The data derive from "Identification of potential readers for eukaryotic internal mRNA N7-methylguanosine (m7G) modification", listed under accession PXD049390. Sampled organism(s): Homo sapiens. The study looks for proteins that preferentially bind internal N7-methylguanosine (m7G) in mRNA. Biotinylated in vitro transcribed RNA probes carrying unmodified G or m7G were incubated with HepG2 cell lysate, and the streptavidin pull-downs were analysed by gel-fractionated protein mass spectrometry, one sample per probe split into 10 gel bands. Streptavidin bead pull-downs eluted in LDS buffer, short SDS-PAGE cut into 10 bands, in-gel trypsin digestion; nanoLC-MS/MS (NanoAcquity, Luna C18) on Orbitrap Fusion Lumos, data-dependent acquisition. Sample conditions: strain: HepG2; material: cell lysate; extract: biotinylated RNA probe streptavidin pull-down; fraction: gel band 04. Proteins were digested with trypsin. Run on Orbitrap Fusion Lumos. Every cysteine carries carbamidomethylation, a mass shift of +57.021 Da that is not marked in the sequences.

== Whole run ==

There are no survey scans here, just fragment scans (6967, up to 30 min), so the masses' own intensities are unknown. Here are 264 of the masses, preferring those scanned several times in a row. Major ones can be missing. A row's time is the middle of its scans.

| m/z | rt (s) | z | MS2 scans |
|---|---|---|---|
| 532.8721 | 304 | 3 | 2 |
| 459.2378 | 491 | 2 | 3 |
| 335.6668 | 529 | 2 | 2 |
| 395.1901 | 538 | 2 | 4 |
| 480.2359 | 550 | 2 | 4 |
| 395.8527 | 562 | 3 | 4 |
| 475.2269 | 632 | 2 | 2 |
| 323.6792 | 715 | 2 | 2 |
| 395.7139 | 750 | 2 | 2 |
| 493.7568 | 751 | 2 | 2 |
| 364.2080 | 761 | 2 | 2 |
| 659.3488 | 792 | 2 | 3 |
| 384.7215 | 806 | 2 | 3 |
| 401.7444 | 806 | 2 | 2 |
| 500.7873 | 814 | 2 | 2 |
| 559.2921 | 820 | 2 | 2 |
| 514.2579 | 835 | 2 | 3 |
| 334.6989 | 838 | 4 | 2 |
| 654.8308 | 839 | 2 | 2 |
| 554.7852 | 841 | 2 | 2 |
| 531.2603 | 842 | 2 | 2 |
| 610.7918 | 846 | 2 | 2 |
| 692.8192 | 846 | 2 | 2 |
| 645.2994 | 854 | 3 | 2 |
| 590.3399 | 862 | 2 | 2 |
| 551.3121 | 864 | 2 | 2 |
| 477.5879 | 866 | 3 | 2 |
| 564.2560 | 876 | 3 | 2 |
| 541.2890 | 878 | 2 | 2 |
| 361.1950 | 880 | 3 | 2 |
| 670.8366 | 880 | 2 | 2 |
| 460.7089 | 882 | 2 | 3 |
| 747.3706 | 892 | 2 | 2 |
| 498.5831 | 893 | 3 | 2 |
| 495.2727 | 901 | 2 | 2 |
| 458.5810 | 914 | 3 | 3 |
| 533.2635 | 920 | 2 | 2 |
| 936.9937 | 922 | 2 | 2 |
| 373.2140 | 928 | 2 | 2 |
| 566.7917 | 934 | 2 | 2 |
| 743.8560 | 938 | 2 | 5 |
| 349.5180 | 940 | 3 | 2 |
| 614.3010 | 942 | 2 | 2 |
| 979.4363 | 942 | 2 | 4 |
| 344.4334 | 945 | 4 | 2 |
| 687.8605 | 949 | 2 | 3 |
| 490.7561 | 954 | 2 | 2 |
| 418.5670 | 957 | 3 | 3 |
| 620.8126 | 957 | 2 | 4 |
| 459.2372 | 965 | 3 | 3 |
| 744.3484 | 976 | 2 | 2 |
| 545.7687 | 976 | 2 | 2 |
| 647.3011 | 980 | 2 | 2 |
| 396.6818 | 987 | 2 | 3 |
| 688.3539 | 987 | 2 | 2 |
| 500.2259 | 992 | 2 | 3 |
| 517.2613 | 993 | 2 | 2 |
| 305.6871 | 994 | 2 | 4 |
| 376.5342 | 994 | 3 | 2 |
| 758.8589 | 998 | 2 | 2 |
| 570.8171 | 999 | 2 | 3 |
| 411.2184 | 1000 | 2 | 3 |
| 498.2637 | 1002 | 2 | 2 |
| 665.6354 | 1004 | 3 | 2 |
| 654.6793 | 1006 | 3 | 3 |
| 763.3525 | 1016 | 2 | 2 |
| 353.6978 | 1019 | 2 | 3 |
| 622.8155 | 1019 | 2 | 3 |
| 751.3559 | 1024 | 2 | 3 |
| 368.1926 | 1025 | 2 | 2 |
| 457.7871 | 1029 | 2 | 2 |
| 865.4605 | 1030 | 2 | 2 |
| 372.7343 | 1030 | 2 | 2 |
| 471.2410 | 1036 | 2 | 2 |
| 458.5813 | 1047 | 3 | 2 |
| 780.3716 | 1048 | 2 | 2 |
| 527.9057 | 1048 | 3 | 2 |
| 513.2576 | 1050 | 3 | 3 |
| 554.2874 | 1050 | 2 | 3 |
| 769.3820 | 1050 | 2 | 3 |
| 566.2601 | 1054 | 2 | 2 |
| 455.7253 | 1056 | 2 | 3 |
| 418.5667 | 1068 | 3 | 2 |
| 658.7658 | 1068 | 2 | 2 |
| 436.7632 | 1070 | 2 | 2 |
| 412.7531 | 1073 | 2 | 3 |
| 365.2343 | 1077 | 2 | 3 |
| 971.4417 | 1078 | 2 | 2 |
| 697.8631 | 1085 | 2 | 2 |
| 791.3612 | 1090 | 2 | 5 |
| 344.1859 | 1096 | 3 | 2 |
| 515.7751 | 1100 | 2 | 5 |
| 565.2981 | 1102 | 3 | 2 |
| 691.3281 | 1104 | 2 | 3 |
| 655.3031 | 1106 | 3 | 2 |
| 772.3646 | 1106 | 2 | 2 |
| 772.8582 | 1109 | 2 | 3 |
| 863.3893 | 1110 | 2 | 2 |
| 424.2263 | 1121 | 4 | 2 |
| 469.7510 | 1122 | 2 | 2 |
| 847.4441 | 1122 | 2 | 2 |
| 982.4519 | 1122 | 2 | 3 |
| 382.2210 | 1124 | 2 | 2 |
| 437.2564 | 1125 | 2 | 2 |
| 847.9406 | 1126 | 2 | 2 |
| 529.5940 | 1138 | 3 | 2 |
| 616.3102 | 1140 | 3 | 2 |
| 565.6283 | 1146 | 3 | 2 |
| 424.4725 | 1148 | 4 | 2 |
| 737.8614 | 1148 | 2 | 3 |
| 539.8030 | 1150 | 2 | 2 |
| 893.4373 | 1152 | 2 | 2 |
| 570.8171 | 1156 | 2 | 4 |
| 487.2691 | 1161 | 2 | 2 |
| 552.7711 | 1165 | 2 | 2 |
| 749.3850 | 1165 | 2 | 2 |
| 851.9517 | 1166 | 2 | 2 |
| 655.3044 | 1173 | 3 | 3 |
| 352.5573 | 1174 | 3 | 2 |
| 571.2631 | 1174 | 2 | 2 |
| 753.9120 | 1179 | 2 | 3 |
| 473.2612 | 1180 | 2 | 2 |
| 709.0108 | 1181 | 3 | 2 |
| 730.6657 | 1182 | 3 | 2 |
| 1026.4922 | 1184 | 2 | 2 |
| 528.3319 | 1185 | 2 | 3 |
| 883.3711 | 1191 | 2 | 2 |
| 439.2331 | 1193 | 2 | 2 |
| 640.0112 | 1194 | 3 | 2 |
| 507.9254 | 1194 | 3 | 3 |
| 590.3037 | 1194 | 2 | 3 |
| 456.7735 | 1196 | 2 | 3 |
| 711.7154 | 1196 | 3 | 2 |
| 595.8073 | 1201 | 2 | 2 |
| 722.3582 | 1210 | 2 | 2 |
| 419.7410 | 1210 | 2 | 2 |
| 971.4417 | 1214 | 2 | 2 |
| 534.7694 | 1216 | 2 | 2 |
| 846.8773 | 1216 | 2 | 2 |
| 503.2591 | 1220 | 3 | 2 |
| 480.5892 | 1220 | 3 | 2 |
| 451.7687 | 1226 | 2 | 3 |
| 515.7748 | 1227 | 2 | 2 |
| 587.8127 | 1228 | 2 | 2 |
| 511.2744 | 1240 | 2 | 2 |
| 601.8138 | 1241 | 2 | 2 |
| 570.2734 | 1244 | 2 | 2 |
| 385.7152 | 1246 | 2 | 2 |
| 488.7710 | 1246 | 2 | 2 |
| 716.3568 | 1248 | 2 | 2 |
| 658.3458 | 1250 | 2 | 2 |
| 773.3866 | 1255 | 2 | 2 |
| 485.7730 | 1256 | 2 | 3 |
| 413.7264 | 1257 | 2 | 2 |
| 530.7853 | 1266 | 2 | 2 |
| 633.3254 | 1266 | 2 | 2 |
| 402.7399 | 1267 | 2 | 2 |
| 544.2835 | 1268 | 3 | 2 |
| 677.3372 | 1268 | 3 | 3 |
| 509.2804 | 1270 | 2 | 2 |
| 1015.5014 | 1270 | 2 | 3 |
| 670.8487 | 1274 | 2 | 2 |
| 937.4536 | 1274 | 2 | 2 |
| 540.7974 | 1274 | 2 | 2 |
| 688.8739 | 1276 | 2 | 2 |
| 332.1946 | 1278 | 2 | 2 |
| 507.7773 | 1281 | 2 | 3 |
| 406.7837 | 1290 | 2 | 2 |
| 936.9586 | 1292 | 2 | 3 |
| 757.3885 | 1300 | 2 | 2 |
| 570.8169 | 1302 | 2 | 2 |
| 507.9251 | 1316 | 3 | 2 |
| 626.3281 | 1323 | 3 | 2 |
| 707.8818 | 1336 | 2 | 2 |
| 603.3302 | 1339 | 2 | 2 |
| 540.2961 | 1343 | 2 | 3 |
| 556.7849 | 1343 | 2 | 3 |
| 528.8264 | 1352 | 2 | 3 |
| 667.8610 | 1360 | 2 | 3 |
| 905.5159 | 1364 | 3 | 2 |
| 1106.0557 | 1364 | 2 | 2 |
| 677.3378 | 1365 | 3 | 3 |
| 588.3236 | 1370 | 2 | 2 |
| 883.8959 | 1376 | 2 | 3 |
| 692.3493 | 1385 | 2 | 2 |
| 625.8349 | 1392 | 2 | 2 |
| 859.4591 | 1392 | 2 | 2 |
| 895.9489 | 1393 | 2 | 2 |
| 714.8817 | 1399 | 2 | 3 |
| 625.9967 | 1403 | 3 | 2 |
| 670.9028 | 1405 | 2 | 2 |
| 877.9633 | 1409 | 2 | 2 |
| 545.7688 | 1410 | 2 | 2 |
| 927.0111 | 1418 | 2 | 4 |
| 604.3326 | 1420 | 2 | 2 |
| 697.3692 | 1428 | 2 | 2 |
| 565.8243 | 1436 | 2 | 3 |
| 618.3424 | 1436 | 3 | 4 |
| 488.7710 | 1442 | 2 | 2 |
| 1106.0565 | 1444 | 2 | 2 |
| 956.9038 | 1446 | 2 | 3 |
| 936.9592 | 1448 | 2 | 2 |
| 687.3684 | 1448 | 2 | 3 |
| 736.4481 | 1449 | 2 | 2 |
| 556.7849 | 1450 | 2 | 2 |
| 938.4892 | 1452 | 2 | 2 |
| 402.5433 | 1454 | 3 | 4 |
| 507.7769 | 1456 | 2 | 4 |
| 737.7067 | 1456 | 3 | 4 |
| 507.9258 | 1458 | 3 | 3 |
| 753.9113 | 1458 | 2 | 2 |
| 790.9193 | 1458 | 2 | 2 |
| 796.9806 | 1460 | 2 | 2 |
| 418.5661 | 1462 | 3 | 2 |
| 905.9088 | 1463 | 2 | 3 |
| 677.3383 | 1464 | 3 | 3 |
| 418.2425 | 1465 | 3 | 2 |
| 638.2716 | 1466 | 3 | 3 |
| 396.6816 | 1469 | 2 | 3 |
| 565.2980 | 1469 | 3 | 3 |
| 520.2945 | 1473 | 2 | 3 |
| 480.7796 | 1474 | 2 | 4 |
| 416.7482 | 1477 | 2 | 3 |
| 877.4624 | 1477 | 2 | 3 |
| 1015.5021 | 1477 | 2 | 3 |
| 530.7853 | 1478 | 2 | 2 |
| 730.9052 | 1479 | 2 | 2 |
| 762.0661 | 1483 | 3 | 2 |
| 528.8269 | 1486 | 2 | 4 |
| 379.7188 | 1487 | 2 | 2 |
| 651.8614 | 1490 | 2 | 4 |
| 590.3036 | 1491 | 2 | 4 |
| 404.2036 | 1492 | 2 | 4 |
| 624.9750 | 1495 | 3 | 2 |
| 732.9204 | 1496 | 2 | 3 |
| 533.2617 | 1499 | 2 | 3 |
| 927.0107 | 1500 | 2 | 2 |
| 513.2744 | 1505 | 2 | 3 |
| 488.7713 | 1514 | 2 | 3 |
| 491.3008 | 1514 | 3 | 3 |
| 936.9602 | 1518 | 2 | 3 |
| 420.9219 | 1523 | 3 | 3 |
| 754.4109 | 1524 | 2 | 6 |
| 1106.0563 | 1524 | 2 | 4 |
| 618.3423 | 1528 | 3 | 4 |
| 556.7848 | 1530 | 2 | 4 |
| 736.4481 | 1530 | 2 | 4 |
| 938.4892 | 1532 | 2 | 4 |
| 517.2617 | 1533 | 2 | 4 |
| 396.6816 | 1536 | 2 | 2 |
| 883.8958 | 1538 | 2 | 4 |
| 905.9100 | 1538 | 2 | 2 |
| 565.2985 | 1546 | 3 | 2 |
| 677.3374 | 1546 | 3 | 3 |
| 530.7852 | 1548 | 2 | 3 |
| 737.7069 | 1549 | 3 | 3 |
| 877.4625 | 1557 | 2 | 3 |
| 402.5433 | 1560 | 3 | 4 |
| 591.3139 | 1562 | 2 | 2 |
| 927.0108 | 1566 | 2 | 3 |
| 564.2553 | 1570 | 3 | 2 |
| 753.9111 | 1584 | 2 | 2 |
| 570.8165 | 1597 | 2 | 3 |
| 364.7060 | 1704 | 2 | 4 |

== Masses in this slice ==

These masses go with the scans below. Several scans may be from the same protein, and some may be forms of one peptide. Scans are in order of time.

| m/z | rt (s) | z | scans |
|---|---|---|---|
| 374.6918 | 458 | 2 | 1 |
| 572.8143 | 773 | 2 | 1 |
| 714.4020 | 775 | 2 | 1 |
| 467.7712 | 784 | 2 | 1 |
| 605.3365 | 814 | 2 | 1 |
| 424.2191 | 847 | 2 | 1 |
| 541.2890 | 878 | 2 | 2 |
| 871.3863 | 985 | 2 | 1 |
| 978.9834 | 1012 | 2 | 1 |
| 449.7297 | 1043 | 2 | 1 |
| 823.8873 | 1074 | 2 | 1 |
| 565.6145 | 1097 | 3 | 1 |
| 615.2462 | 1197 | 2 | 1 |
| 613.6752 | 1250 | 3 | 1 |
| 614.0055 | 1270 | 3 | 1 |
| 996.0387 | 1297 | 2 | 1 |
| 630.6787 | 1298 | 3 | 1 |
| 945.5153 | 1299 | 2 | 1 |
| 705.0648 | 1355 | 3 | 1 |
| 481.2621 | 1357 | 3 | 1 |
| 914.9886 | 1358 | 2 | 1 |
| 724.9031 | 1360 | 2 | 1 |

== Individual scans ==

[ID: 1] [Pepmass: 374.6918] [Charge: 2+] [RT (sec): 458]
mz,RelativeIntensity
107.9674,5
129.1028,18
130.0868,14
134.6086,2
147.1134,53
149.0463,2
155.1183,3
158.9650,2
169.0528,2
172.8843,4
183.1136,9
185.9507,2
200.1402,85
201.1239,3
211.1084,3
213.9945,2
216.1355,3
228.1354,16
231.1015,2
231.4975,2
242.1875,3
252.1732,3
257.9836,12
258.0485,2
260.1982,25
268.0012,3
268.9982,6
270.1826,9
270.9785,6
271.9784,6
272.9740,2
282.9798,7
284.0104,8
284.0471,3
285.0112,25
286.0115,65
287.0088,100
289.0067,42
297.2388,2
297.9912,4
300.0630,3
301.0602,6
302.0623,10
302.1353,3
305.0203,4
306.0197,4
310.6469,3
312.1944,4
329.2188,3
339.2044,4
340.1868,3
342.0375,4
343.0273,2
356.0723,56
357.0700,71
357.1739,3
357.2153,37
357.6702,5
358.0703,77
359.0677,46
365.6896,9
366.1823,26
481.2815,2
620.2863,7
What each peak is: -
Interpretation: unknown

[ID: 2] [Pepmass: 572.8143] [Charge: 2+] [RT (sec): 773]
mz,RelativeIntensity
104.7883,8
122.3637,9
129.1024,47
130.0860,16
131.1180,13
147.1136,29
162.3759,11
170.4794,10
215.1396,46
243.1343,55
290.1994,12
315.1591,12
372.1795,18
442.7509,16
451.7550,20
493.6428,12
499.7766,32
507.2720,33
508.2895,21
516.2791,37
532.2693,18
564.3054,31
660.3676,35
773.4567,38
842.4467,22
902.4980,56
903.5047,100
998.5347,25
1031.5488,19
What each peak is:
902.4980: y7
243.1343: b2
129.1024: y1-H2O
215.1396: a2
773.4567: y6
516.2791: y8 2+
660.3676: y5
507.2720: y8-H2O 2+
564.3054: p-NH3 2+
147.1136: y1
998.5347: b8
451.7550: y7 2+
1031.5488: y8
532.2693: y4
372.1795: b3
130.0860: y1-NH3
442.7509: y7-H2O 2+
Interpretation: LEELKQQQ(deam)K
Conf.: 55%
Competing matches: LEELKQ(deam)QQK, probability 25%; LEELKQQ(deam)QK, probability 20%
The doubt is over which residue is modified.

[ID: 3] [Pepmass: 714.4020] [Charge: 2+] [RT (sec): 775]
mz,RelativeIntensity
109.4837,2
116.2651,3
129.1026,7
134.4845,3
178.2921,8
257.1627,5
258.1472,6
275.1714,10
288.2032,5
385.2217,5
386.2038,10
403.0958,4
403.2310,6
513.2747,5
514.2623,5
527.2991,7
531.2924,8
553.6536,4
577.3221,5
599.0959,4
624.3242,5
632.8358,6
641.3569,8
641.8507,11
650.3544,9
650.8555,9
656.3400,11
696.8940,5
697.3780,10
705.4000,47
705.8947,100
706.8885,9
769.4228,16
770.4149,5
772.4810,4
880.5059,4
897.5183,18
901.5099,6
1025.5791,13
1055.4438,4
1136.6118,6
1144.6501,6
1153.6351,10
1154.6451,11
What each peak is:
705.8947: p-NH3 2+
705.4000: p-H2O 2+
897.5183: b7
769.4228: b6
1025.5791: b8
656.3400: b5
1154.6451: b9 iso1
275.1714: y2
386.2038: y3-NH3
1153.6351: b9
641.3569: b10 2+
531.2924: y4
129.1026: y1-H2O
527.2991: b4
901.5099: y7
632.8358: b10-NH3 2+
1136.6118: b9-NH3
403.2310: y3
258.1472: y2-NH3
385.2217: y3-H2O
577.3221: b9 2+
257.1627: y2-H2O
514.2623: y4-NH3
Interpretation: QRLEELKQQQK
Conf.: 98%

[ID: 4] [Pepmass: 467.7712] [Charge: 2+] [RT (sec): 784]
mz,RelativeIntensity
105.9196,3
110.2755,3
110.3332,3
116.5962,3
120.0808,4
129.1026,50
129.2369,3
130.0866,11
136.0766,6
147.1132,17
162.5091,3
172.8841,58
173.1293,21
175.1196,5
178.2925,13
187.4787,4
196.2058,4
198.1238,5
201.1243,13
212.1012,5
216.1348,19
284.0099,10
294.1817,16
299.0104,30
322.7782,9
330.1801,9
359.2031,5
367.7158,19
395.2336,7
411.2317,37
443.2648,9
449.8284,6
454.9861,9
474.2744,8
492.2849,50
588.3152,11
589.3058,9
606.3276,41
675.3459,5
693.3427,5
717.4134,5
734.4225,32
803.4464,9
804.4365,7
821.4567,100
What each peak is:
821.4567: y7
129.1026: y1-H2O
492.2849: y4
606.3276: y5
411.2317: y7 2+
734.4225: y6
173.1293: a2
367.7158: y6 2+
216.1348: internal SK
147.1132: y1
294.1817: y2
201.1243: b2
588.3152: y5-H2O
130.0866: y1-NH3
803.4464: y7-H2O
589.3058: y5-NH3
443.2648: b4
330.1801: internal SKN
474.2744: y4-H2O
395.2336: y3
804.4365: y7-NH3
359.2031: y6-NH3 2+
198.1238: internal SK-H2O
120.0808: Imm-F
Interpretation: ISKNPTFK
Conf.: 99%

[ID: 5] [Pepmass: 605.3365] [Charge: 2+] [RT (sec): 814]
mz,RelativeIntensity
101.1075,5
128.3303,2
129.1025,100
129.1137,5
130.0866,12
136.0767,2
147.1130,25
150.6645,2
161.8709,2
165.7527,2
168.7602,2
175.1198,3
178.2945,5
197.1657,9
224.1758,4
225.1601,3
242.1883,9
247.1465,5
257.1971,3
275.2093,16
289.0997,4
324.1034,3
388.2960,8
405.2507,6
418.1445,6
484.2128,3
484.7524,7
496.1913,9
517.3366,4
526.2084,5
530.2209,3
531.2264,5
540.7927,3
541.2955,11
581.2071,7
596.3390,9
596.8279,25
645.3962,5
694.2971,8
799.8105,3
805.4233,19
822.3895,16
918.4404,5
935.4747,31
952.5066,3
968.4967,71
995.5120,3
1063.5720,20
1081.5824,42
What each peak is:
129.1025: y1-H2O
968.4967: y7
1081.5824: y8
935.4747: b7
596.8279: p-NH3 2+
147.1130: y1
1063.5720: b8
805.4233: y6
275.2093: y2
822.3895: b6
130.0866: y1-NH3
541.2955: y8 2+
242.1883: b2
596.3390: p-H2O 2+
388.2960: y3
484.7524: y7 2+
581.2071: internal YCQE
418.1445: internal CQE
405.2507: b3
531.2264: internal CQEL
645.3962: y5
101.1075: a1
918.4404: b7-NH3
289.0997: internal CQ
517.3366: y4
224.1758: b2-H2O
225.1601: b2-NH3
324.1034: internal YC
136.0767: Imm-Y
Interpretation: KLYCQELKK
Conf.: 99%

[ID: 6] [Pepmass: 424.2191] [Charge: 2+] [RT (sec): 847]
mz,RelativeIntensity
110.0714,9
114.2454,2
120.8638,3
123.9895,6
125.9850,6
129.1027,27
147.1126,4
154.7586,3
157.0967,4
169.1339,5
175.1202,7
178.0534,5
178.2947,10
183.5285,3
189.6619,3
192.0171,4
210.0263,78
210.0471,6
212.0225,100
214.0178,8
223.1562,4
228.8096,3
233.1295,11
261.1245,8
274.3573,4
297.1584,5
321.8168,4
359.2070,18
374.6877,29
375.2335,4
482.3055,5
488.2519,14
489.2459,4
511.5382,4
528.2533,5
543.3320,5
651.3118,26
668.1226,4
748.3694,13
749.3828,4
What each peak is:
374.6877: y6 2+
651.3118: y5
359.2070: y3
488.2519: y4
748.3694: y6
175.1202: y1
169.1339: a2
Interpretation: VPYEPSR
Conf.: 99%

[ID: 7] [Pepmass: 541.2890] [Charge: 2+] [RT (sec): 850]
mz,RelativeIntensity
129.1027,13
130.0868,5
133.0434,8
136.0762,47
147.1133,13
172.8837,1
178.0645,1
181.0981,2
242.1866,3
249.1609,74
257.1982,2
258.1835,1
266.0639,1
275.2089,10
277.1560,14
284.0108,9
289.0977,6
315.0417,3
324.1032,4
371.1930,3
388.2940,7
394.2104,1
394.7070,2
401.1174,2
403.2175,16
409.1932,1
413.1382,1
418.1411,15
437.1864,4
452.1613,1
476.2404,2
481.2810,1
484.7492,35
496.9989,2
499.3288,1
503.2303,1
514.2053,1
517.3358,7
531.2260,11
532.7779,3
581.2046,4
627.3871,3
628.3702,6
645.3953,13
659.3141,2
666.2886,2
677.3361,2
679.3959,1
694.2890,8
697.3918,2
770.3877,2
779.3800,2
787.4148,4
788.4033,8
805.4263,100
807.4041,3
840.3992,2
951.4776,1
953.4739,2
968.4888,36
Compared with scan 5, the neutral mass is about 128.10 Da lighter. Recurring here: that scan's y1, y2, y3, y4, y5, y6, y7 and y7 2+. Shifted by that mass: scan 5's b3 to 277.1560 (b2 here), b6 to 694.2890 (b5 here).
What each peak is:
805.4263: y6
249.1609: a2
136.0762: Imm-Y
968.4888: y7
484.7492: y7 2+
403.2175: y6 2+
418.1411: internal CQE
277.1560: b2
147.1133: y1
129.1027: y1-H2O
645.3953: y5
531.2260: internal CQEL
275.2089: y2
788.4033: y6-NH3
694.2890: b5
133.0434: Imm-C(cam)
388.2940: y3
517.3358: y4
289.0977: internal CQ
628.3702: y5-NH3
130.0868: y1-NH3
787.4148: y6-H2O
581.2046: internal YCQE
437.1864: b3
324.1032: internal YC
242.1866: internal LK
627.3871: y5-H2O
532.7779: p-NH3 2+
371.1930: internal QEL
476.2404: y7-NH3 2+
394.7070: y6-NH3 2+
257.1982: y2-H2O
394.2104: y6-H2O 2+
409.1932: a3
452.1613: internal YCQ
258.1835: y2-NH3
499.3288: y4-H2O
Interpretation: LYCQELKK
Conf.: 99%

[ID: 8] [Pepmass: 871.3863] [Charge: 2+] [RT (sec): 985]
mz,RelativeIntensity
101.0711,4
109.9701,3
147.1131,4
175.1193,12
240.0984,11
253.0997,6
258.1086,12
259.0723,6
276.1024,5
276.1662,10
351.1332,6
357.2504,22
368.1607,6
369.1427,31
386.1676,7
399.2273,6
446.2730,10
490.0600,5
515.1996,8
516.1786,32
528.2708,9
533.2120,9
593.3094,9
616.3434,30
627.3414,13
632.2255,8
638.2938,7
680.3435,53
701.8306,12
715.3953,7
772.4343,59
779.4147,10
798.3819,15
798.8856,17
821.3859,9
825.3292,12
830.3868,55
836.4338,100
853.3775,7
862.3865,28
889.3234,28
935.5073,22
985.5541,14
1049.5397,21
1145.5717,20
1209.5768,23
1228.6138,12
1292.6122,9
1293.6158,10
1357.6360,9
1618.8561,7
What each peak is:
836.4338: y8
772.4343: y8-CH4SO
680.3435: y6
516.1786: b4-NH3
369.1427: b3-NH3
616.3434: y6-CH4SO
862.3865: p-H2O 2+
889.3234: b7-NH3
1209.5768: y11
935.5073: y9
1049.5397: y10
1145.5717: y11-CH4SO
175.1193: y1
258.1086: b2
240.0984: b2-H2O
276.1662: y2
446.2730: y4
779.4147: y7
1293.6158: y12-CH4SO iso1
1292.6122: y12-CH4SO
593.3094: y5
533.2120: b4
515.1996: b4-H2O
386.1676: b3
368.1607: b3-H2O
276.1024: internal QM(ox)
101.0711: a1
Interpretation: QEQM(ox)CNVGVSM(ox)GLTR
Conf.: 99%

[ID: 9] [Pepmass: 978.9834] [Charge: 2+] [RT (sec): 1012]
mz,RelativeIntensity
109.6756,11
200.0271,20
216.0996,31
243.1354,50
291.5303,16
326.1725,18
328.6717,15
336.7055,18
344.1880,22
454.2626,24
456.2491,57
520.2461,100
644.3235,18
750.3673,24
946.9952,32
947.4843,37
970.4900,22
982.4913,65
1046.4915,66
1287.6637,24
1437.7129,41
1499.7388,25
What each peak is:
520.2461: y4
1046.4915: y9
982.4913: y9-CH4SO
456.2491: b8 2+
243.1354: b2
1437.7129: b13
216.0996: internal TN
1499.7388: y13
1287.6637: y11
750.3673: y13 2+
344.1880: b3
644.3235: y11 2+
326.1725: b3-H2O
Interpretation: LETNPDIKPSNVEPM(ox)EK
Conf.: 90%

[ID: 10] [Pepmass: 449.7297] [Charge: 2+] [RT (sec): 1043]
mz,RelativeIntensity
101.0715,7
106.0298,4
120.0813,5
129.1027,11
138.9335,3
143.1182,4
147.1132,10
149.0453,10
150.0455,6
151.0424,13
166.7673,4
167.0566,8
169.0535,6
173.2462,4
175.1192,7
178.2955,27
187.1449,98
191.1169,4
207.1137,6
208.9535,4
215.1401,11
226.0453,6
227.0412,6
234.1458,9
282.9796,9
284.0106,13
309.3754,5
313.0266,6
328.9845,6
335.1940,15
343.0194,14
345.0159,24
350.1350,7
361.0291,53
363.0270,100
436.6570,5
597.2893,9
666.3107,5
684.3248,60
What each peak is:
187.1449: a2
684.3248: y6
335.1940: y3
215.1401: b2
129.1027: y1-H2O
147.1132: y1
234.1458: y2
597.2893: y5
350.1350: internal SFD
666.3107: y6-H2O
120.0813: Imm-F
Interpretation: TLSFDTSK
Conf.: 99%

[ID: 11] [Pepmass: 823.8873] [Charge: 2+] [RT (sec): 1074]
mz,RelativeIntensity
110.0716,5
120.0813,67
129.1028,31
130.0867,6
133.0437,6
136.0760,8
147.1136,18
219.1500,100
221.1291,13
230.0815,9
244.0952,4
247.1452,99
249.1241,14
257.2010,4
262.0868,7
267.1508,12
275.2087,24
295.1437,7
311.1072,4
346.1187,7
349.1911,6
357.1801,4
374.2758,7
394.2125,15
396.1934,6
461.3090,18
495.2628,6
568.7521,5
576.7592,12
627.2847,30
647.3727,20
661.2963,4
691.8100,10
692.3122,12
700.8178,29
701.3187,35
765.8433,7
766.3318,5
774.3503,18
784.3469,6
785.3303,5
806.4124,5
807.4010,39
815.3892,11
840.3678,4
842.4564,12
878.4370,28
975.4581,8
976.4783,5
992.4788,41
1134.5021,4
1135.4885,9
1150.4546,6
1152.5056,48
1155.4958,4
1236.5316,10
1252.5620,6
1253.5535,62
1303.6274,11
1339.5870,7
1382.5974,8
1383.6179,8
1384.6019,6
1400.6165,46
What each peak is:
219.1500: a2
247.1452: b2
120.0813: Imm-F
1253.5535: y11
1152.5056: y10
1400.6165: y12
992.4788: y9
807.4010: y7
701.3187: y12 2+ iso1
129.1028: y1-H2O
627.2847: y11 2+
700.8178: y12 2+
878.4370: y8
275.2087: y2
647.3727: y6
147.1136: y1
461.3090: y4
774.3503: y13 2+
394.2125: b3
249.1241: internal FT
221.1291: internal FT-CO
692.3122: y12-NH3 2+
267.1508: internal FF-CO
576.7592: y10 2+
1236.5316: y11-NH3
691.8100: y12-H2O 2+
1135.4885: y10-NH3
1382.5974: y12-H2O
1383.6179: y12-NH3
975.4581: y9-NH3
346.1187: internal CNA
765.8433: y13-NH3 2+
295.1437: internal FF
262.0868: internal TC
374.2758: y3
133.0437: Imm-C(cam)
396.1934: internal FFT
495.2628: b4
130.0867: y1-NH3
840.3678: b7
1134.5021: y10-H2O
Interpretation: VFFTCNACGESVKK
Conf.: 99%

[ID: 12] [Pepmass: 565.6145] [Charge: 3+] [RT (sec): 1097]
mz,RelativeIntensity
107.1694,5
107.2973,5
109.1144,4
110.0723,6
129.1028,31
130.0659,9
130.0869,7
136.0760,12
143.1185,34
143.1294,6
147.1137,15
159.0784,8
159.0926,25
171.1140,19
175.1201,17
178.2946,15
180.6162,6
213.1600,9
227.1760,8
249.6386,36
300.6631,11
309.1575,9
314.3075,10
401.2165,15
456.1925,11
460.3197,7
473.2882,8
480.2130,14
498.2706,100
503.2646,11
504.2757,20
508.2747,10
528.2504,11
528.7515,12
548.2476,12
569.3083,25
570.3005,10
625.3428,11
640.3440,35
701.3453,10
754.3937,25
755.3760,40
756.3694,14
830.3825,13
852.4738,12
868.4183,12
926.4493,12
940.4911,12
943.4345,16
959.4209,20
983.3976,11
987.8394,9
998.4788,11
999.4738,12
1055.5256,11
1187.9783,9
What each peak is:
498.2706: y4
755.3760: y7
249.6386: y4 2+
640.3440: y6
569.3083: y5
754.3937: b8
159.0926: Imm-W
175.1201: y1
401.2165: y3
999.4738: y9 iso1
528.7515: b10 2+ iso1
136.0760: Imm-Y
528.2504: b10 2+
456.1925: internal PGWD
998.4788: y9
300.6631: b6 2+
503.2646: b5
309.1575: internal GGPP
Interpretation: KYGGPPPGWDAAPPER
Conf.: 99%

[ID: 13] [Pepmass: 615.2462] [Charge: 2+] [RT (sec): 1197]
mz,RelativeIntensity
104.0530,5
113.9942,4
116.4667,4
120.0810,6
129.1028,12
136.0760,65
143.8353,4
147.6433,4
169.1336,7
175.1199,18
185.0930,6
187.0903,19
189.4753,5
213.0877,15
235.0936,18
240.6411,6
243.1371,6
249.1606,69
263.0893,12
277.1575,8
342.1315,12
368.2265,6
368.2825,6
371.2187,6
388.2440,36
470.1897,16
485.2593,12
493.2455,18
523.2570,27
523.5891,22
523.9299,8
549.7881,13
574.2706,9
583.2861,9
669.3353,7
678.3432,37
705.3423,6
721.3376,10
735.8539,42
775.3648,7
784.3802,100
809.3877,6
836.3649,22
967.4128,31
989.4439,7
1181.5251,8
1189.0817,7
What each peak is:
967.4128: y8
836.3649: y7
235.0936: a2
175.1199: y1
263.0893: b2
721.3376: y6
574.2706: y5
120.0810: Imm-F
104.0530: Imm-M
Interpretation: MMMDFNGNNR
Conf.: 99%

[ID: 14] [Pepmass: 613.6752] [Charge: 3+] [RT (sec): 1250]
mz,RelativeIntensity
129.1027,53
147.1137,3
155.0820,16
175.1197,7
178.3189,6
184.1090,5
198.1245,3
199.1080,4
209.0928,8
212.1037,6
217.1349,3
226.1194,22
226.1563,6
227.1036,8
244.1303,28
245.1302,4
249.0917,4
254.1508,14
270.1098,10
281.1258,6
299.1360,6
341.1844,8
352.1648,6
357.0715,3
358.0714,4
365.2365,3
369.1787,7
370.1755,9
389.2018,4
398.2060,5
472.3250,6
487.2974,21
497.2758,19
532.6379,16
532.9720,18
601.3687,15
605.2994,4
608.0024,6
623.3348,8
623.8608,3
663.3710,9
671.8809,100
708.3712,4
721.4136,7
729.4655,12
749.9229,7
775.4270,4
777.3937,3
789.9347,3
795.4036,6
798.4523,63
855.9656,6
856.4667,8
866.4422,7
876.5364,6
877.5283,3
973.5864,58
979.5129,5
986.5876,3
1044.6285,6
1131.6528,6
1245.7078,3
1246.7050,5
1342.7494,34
What each peak is:
671.8809: y12 2+
798.4523: y15 2+
973.5864: y8
1342.7494: y12
244.1303: b2
226.1194: b2-H2O
487.2974: y8 2+
497.2758: b5
532.9720: y15 3+ iso1
155.0820: internal PG
532.6379: y15 3+
601.3687: y5
254.1508: internal PGV
729.4655: y6
270.1098: internal DPG
663.3710: y12-NH3 2+
370.1755: internal PNSA
341.1844: b3
227.1036: b2-NH3
856.4667: y16 2+ iso1
866.4422: b9
369.1787: internal DPGV
175.1197: y1
721.4136: y13 2+
749.9229: y14 2+
472.3250: y4
1131.6528: y10
876.5364: y7
212.1037: internal PN
299.1360: internal PNS
281.1258: internal PNS-H2O
608.0024: p-NH3 3+
1044.6285: y9
855.9656: y16 2+
795.4036: b8
398.2060: b4
184.1090: internal PN-CO
245.1302: internal PF
389.2018: b8-H2O 2+
708.3712: b7
789.9347: y15-NH3 2+
217.1349: internal PF-CO
365.2365: y6 2+
777.3937: b8-H2O
1245.7078: y11
Interpretation: KDPGVPNSAPFKEALLR
Conf.: 99%

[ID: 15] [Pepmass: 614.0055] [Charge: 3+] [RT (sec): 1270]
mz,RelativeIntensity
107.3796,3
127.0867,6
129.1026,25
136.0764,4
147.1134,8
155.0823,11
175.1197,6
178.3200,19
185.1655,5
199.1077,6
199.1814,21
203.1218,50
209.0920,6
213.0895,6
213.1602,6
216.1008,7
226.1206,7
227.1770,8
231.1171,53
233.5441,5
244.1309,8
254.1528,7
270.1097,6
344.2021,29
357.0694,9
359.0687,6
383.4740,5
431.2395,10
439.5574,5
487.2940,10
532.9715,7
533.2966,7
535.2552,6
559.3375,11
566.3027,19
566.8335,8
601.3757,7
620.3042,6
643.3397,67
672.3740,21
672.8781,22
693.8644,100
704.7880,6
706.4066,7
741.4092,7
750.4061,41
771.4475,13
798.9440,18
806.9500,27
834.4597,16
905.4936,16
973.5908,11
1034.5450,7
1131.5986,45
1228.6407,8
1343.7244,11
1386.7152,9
Relative to scan 14, the neutral mass is about 0.99 Da heavier. The peaks in common include that scan's b2, y1, y5, y8 and y8 2+. Moved by the same mass, divided by the ion's charge: that scan's y12 to 1343.7244, y12 2+ to 672.3740, y14 2+ to 750.4061, y15 2+ to 798.9440.
What each peak is:
750.4061: y14 2+
672.8781: y12 2+ iso1
672.3740: y12 2+
798.9440: y15 2+
973.5908: y8
1343.7244: y12
487.2940: y8 2+
244.1309: b2
601.3757: y5
226.1206: b2-H2O
741.4092: y14-H2O 2+
175.1197: y1
Interpretation: KDPGVPN(deam)SAPFKEALLR
Conf.: 60%
Competing matches: anything else, probability 40%

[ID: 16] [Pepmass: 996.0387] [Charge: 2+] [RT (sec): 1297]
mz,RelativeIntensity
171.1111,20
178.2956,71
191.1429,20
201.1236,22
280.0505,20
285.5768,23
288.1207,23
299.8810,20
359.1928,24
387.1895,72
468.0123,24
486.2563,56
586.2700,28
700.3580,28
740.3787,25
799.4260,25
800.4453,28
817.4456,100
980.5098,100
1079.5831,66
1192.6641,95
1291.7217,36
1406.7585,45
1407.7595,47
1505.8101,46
What each peak is:
817.4456: y8
980.5098: y9
1192.6641: y11
387.1895: b4
1079.5831: y10
486.2563: b5
1407.7595: y13 iso1
1505.8101: y14
1406.7585: y13
1291.7217: y12
700.3580: b7
799.4260: b8
359.1928: a4
288.1207: internal TEG
201.1236: b2
Interpretation: VTEGVVDVIVYPSAADKTK
Conf.: 99%

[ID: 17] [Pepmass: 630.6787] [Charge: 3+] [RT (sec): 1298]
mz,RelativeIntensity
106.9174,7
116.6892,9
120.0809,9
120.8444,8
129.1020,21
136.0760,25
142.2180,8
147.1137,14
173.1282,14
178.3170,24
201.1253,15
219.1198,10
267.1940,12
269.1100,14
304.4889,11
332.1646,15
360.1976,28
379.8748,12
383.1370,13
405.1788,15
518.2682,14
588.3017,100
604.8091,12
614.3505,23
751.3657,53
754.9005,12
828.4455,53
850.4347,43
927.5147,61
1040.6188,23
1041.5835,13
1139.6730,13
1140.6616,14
What each peak is:
588.3017: y6
927.5147: b9
828.4455: b8
751.3657: y7
850.4347: y8
136.0760: Imm-Y
614.3505: b6
129.1020: y1-H2O
201.1253: internal VT
147.1137: y1
173.1282: internal VT-CO
1139.6730: b11
Interpretation: KVTEGVVDVIVYPSAADK
Conf.: 90%

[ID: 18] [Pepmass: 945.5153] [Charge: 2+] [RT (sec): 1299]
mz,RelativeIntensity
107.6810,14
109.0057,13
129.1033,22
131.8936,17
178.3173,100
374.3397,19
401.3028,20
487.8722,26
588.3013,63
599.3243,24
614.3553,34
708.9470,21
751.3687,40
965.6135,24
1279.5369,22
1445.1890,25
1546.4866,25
The same neutral mass as scan 17, at another charge and at about the same time. The peaks in common include that scan's b6, y6 and y7.
What each peak is:
588.3013: y6
751.3687: y7
614.3553: b6
129.1033: y1-H2O
Interpretation: KVTEGVVDVIVYPSAADK
Conf.: 60%
Competing matches: anything else, probability 40%

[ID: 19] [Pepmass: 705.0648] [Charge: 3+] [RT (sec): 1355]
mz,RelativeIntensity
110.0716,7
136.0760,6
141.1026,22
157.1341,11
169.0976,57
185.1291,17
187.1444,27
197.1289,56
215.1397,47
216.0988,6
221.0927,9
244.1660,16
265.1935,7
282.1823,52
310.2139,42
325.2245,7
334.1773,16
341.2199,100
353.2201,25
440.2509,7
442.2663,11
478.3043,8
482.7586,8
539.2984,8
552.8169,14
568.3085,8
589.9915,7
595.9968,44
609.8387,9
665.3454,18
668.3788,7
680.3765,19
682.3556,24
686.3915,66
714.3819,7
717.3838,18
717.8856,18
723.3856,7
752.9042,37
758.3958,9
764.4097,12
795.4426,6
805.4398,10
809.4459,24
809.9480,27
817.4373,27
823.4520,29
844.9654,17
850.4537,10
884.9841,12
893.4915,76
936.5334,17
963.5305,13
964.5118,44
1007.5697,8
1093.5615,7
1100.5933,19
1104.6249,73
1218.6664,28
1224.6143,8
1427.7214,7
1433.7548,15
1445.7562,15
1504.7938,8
What each peak is:
341.2199: y3
893.4915: y17 2+
1104.6249: y10
686.3915: y6
169.0976: internal PA
197.1289: b2-H2O
282.1823: internal IPA
215.1397: b2
595.9968: y17 3+
310.2139: b3-H2O
752.9042: y14 2+
823.4520: y7
1218.6664: y11
809.9480: y15 2+ iso1
187.1444: a2
353.2201: internal PALA
809.4459: y15 2+
141.1026: internal PA-CO
717.8856: y13 2+ iso1
717.3838: y13 2+
844.9654: y16 2+
185.1291: internal AL
936.5334: y8
244.1660: y2
1433.7548: y13
552.8169: y10 2+
884.9841: y17-NH3 2+
442.2663: y4
157.1341: internal AL-CO
805.4398: y7-H2O
609.8387: y11 2+
1007.5697: y9
1504.7938: y14
568.3085: internal PALASQ
478.3043: b5-H2O
440.2509: internal PALAS
668.3788: y6-H2O
110.0716: Imm-H
216.0988: internal SQ
Interpretation: ITIPALASQNPAIHPFTPPK
Conf.: 99%

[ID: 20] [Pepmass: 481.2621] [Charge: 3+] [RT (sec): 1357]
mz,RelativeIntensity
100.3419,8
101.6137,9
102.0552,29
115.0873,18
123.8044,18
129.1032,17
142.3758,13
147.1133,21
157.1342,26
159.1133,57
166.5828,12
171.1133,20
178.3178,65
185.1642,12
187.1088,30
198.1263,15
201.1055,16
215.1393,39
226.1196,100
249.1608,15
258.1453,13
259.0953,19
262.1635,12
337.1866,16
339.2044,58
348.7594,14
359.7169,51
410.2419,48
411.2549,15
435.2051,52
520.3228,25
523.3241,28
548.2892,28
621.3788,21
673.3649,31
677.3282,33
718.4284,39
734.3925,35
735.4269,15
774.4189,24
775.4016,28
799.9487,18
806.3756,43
What each peak is:
339.2044: internal PQI
435.2051: y3
410.2419: b4
806.3756: y6
677.3282: y5
102.0552: Imm-E
548.2892: y4
523.3241: b5
157.1342: a2
147.1133: y1
129.1032: y1-H2O
258.1453: y2-NH3
Interpretation: LAPQILEEICQK
Conf.: 99%

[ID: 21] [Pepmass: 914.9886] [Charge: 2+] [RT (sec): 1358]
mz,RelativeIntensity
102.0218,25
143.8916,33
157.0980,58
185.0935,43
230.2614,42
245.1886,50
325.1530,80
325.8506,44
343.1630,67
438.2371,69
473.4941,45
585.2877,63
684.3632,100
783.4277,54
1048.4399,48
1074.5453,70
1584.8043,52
What each peak is:
684.3632: b7
325.1530: b4-H2O
438.2371: b5-H2O
343.1630: b4
585.2877: b6
157.0980: a2
783.4277: b8
1584.8043: b16
245.1886: y2
185.0935: b2
Interpretation: SPASIEVVKPM(ox)EAASAIL
Conf.: 90%

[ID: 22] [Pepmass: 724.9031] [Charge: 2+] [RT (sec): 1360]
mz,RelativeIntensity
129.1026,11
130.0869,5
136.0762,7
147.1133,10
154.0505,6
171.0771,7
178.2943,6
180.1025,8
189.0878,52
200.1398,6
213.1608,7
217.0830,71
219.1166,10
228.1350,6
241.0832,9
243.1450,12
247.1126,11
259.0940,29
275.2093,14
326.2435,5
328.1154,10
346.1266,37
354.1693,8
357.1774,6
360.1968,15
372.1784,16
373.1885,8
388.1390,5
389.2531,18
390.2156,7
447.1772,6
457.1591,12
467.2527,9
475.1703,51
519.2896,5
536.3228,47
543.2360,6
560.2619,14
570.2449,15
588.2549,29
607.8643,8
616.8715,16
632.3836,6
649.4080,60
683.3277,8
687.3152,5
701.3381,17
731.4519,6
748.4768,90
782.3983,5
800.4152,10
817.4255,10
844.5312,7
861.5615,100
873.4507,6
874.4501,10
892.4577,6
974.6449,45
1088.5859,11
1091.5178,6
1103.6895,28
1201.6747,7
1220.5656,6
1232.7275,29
What each peak is:
861.5615: y7
748.4768: y6
217.0830: b2
649.4080: y5
189.0878: a2
475.1703: b4
536.3228: y4
974.6449: y8
346.1266: b3
1232.7275: y10
588.2549: b5
259.0940: internal EE
1103.6895: y9
389.2531: y3
701.3381: b6
372.1784: internal EEL
616.8715: y10 2+
570.2449: b5-H2O
275.2093: y2
560.2619: a5
457.1591: b4-H2O
243.1450: internal NK
129.1026: y1-H2O
147.1133: y1
800.4152: b7
328.1154: b3-H2O
241.0832: internal EE-H2O
683.3277: b6-H2O
607.8643: y10-H2O 2+
354.1693: internal EEL-H2O
213.1608: internal LV
844.5312: y7-NH3
390.2156: internal FNK
632.3836: y5-NH3
447.1772: a4
731.4519: y6-NH3
388.1390: internal EEE
130.0869: y1-NH3
326.2435: internal LLV
782.3983: b7-H2O
Interpretation: SEEELLVIFNKK
Conf.: 99%

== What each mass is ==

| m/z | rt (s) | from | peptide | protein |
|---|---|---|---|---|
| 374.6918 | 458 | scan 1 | unlabelled | - |
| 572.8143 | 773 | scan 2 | LEELKQQQ(deam)K (site uncertain) | GNL3 |
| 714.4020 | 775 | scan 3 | QRLEELKQQQK | GNL3 |
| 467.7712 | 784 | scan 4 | ISKNPTFK | LYAR |
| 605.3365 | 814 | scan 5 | KLYCQELKK | GNL3 |
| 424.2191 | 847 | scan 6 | VPYEPSR | RAB11FIP2 |
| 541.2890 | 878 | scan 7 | LYCQELKK | GNL3 |
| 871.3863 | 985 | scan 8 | QEQM(ox)CNVGVSM(ox)GLTR | GNL3 |
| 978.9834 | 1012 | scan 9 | LETNPDIKPSNVEPM(ox)EK | GNL3 |
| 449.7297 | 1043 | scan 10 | TLSFDTSK | RAB11FIP2 |
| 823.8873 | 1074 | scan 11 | VFFTCNACGESVKK | LYAR |
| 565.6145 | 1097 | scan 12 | KYGGPPPGWDAAPPER | A1CF |
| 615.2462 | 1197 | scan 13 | MMMDFNGNNR | A1CF |
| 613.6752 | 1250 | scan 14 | KDPGVPNSAPFKEALLR | GNL3 |
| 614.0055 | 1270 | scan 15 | KDPGVPN(deam)SAPFKEALLR (uncertain) | GNL3, if the peptide is right |
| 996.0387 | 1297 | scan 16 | VTEGVVDVIVYPSAADKTK | A1CF |
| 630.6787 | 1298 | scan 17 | KVTEGVVDVIVYPSAADK | A1CF |
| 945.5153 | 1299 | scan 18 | KVTEGVVDVIVYPSAADK (uncertain) | A1CF, if the peptide is right |
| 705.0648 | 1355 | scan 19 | ITIPALASQNPAIHPFTPPK | A1CF |
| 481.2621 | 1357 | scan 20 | LAPQILEEICQK | A1CF |
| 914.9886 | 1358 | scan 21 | SPASIEVVKPM(ox)EAASAIL | GNL3 |
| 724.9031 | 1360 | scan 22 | SEEELLVIFNKK | LYAR |

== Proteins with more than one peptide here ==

- Scans 2, 3, 5, 7, 8, 9, 14 and 21: 8 peptides of Guanine nucleotide-binding protein-like 3 (GNL3, Q9BVP2). These scans cover residues 46-62, 69-79, 92-108, 128-136, 276-290 and 324-341 of its 549 residues. Scan 15 may belong here too.
- Scans 4, 11 and 22: 3 peptides of Cell growth-regulating nucleolar protein (LYAR, Q9NX58). These scans cover residues 2-15 and 350-369 of its 379 residues.
- Scans 6 and 10: 2 peptides of Rab11 family-interacting protein 2 (RAB11FIP2, Q7L804). These scans cover residues 275-282 and 498-504 of its 512 residues.
- Scans 12, 13, 16, 17, 19 and 20: 6 peptides of APOBEC1 complementation factor (A1CF, Q9NQ94). These scans cover residues 39-54, 87-96, 158-177, 446-457 and 483-502 of its 594 residues. Scan 18 may belong here too.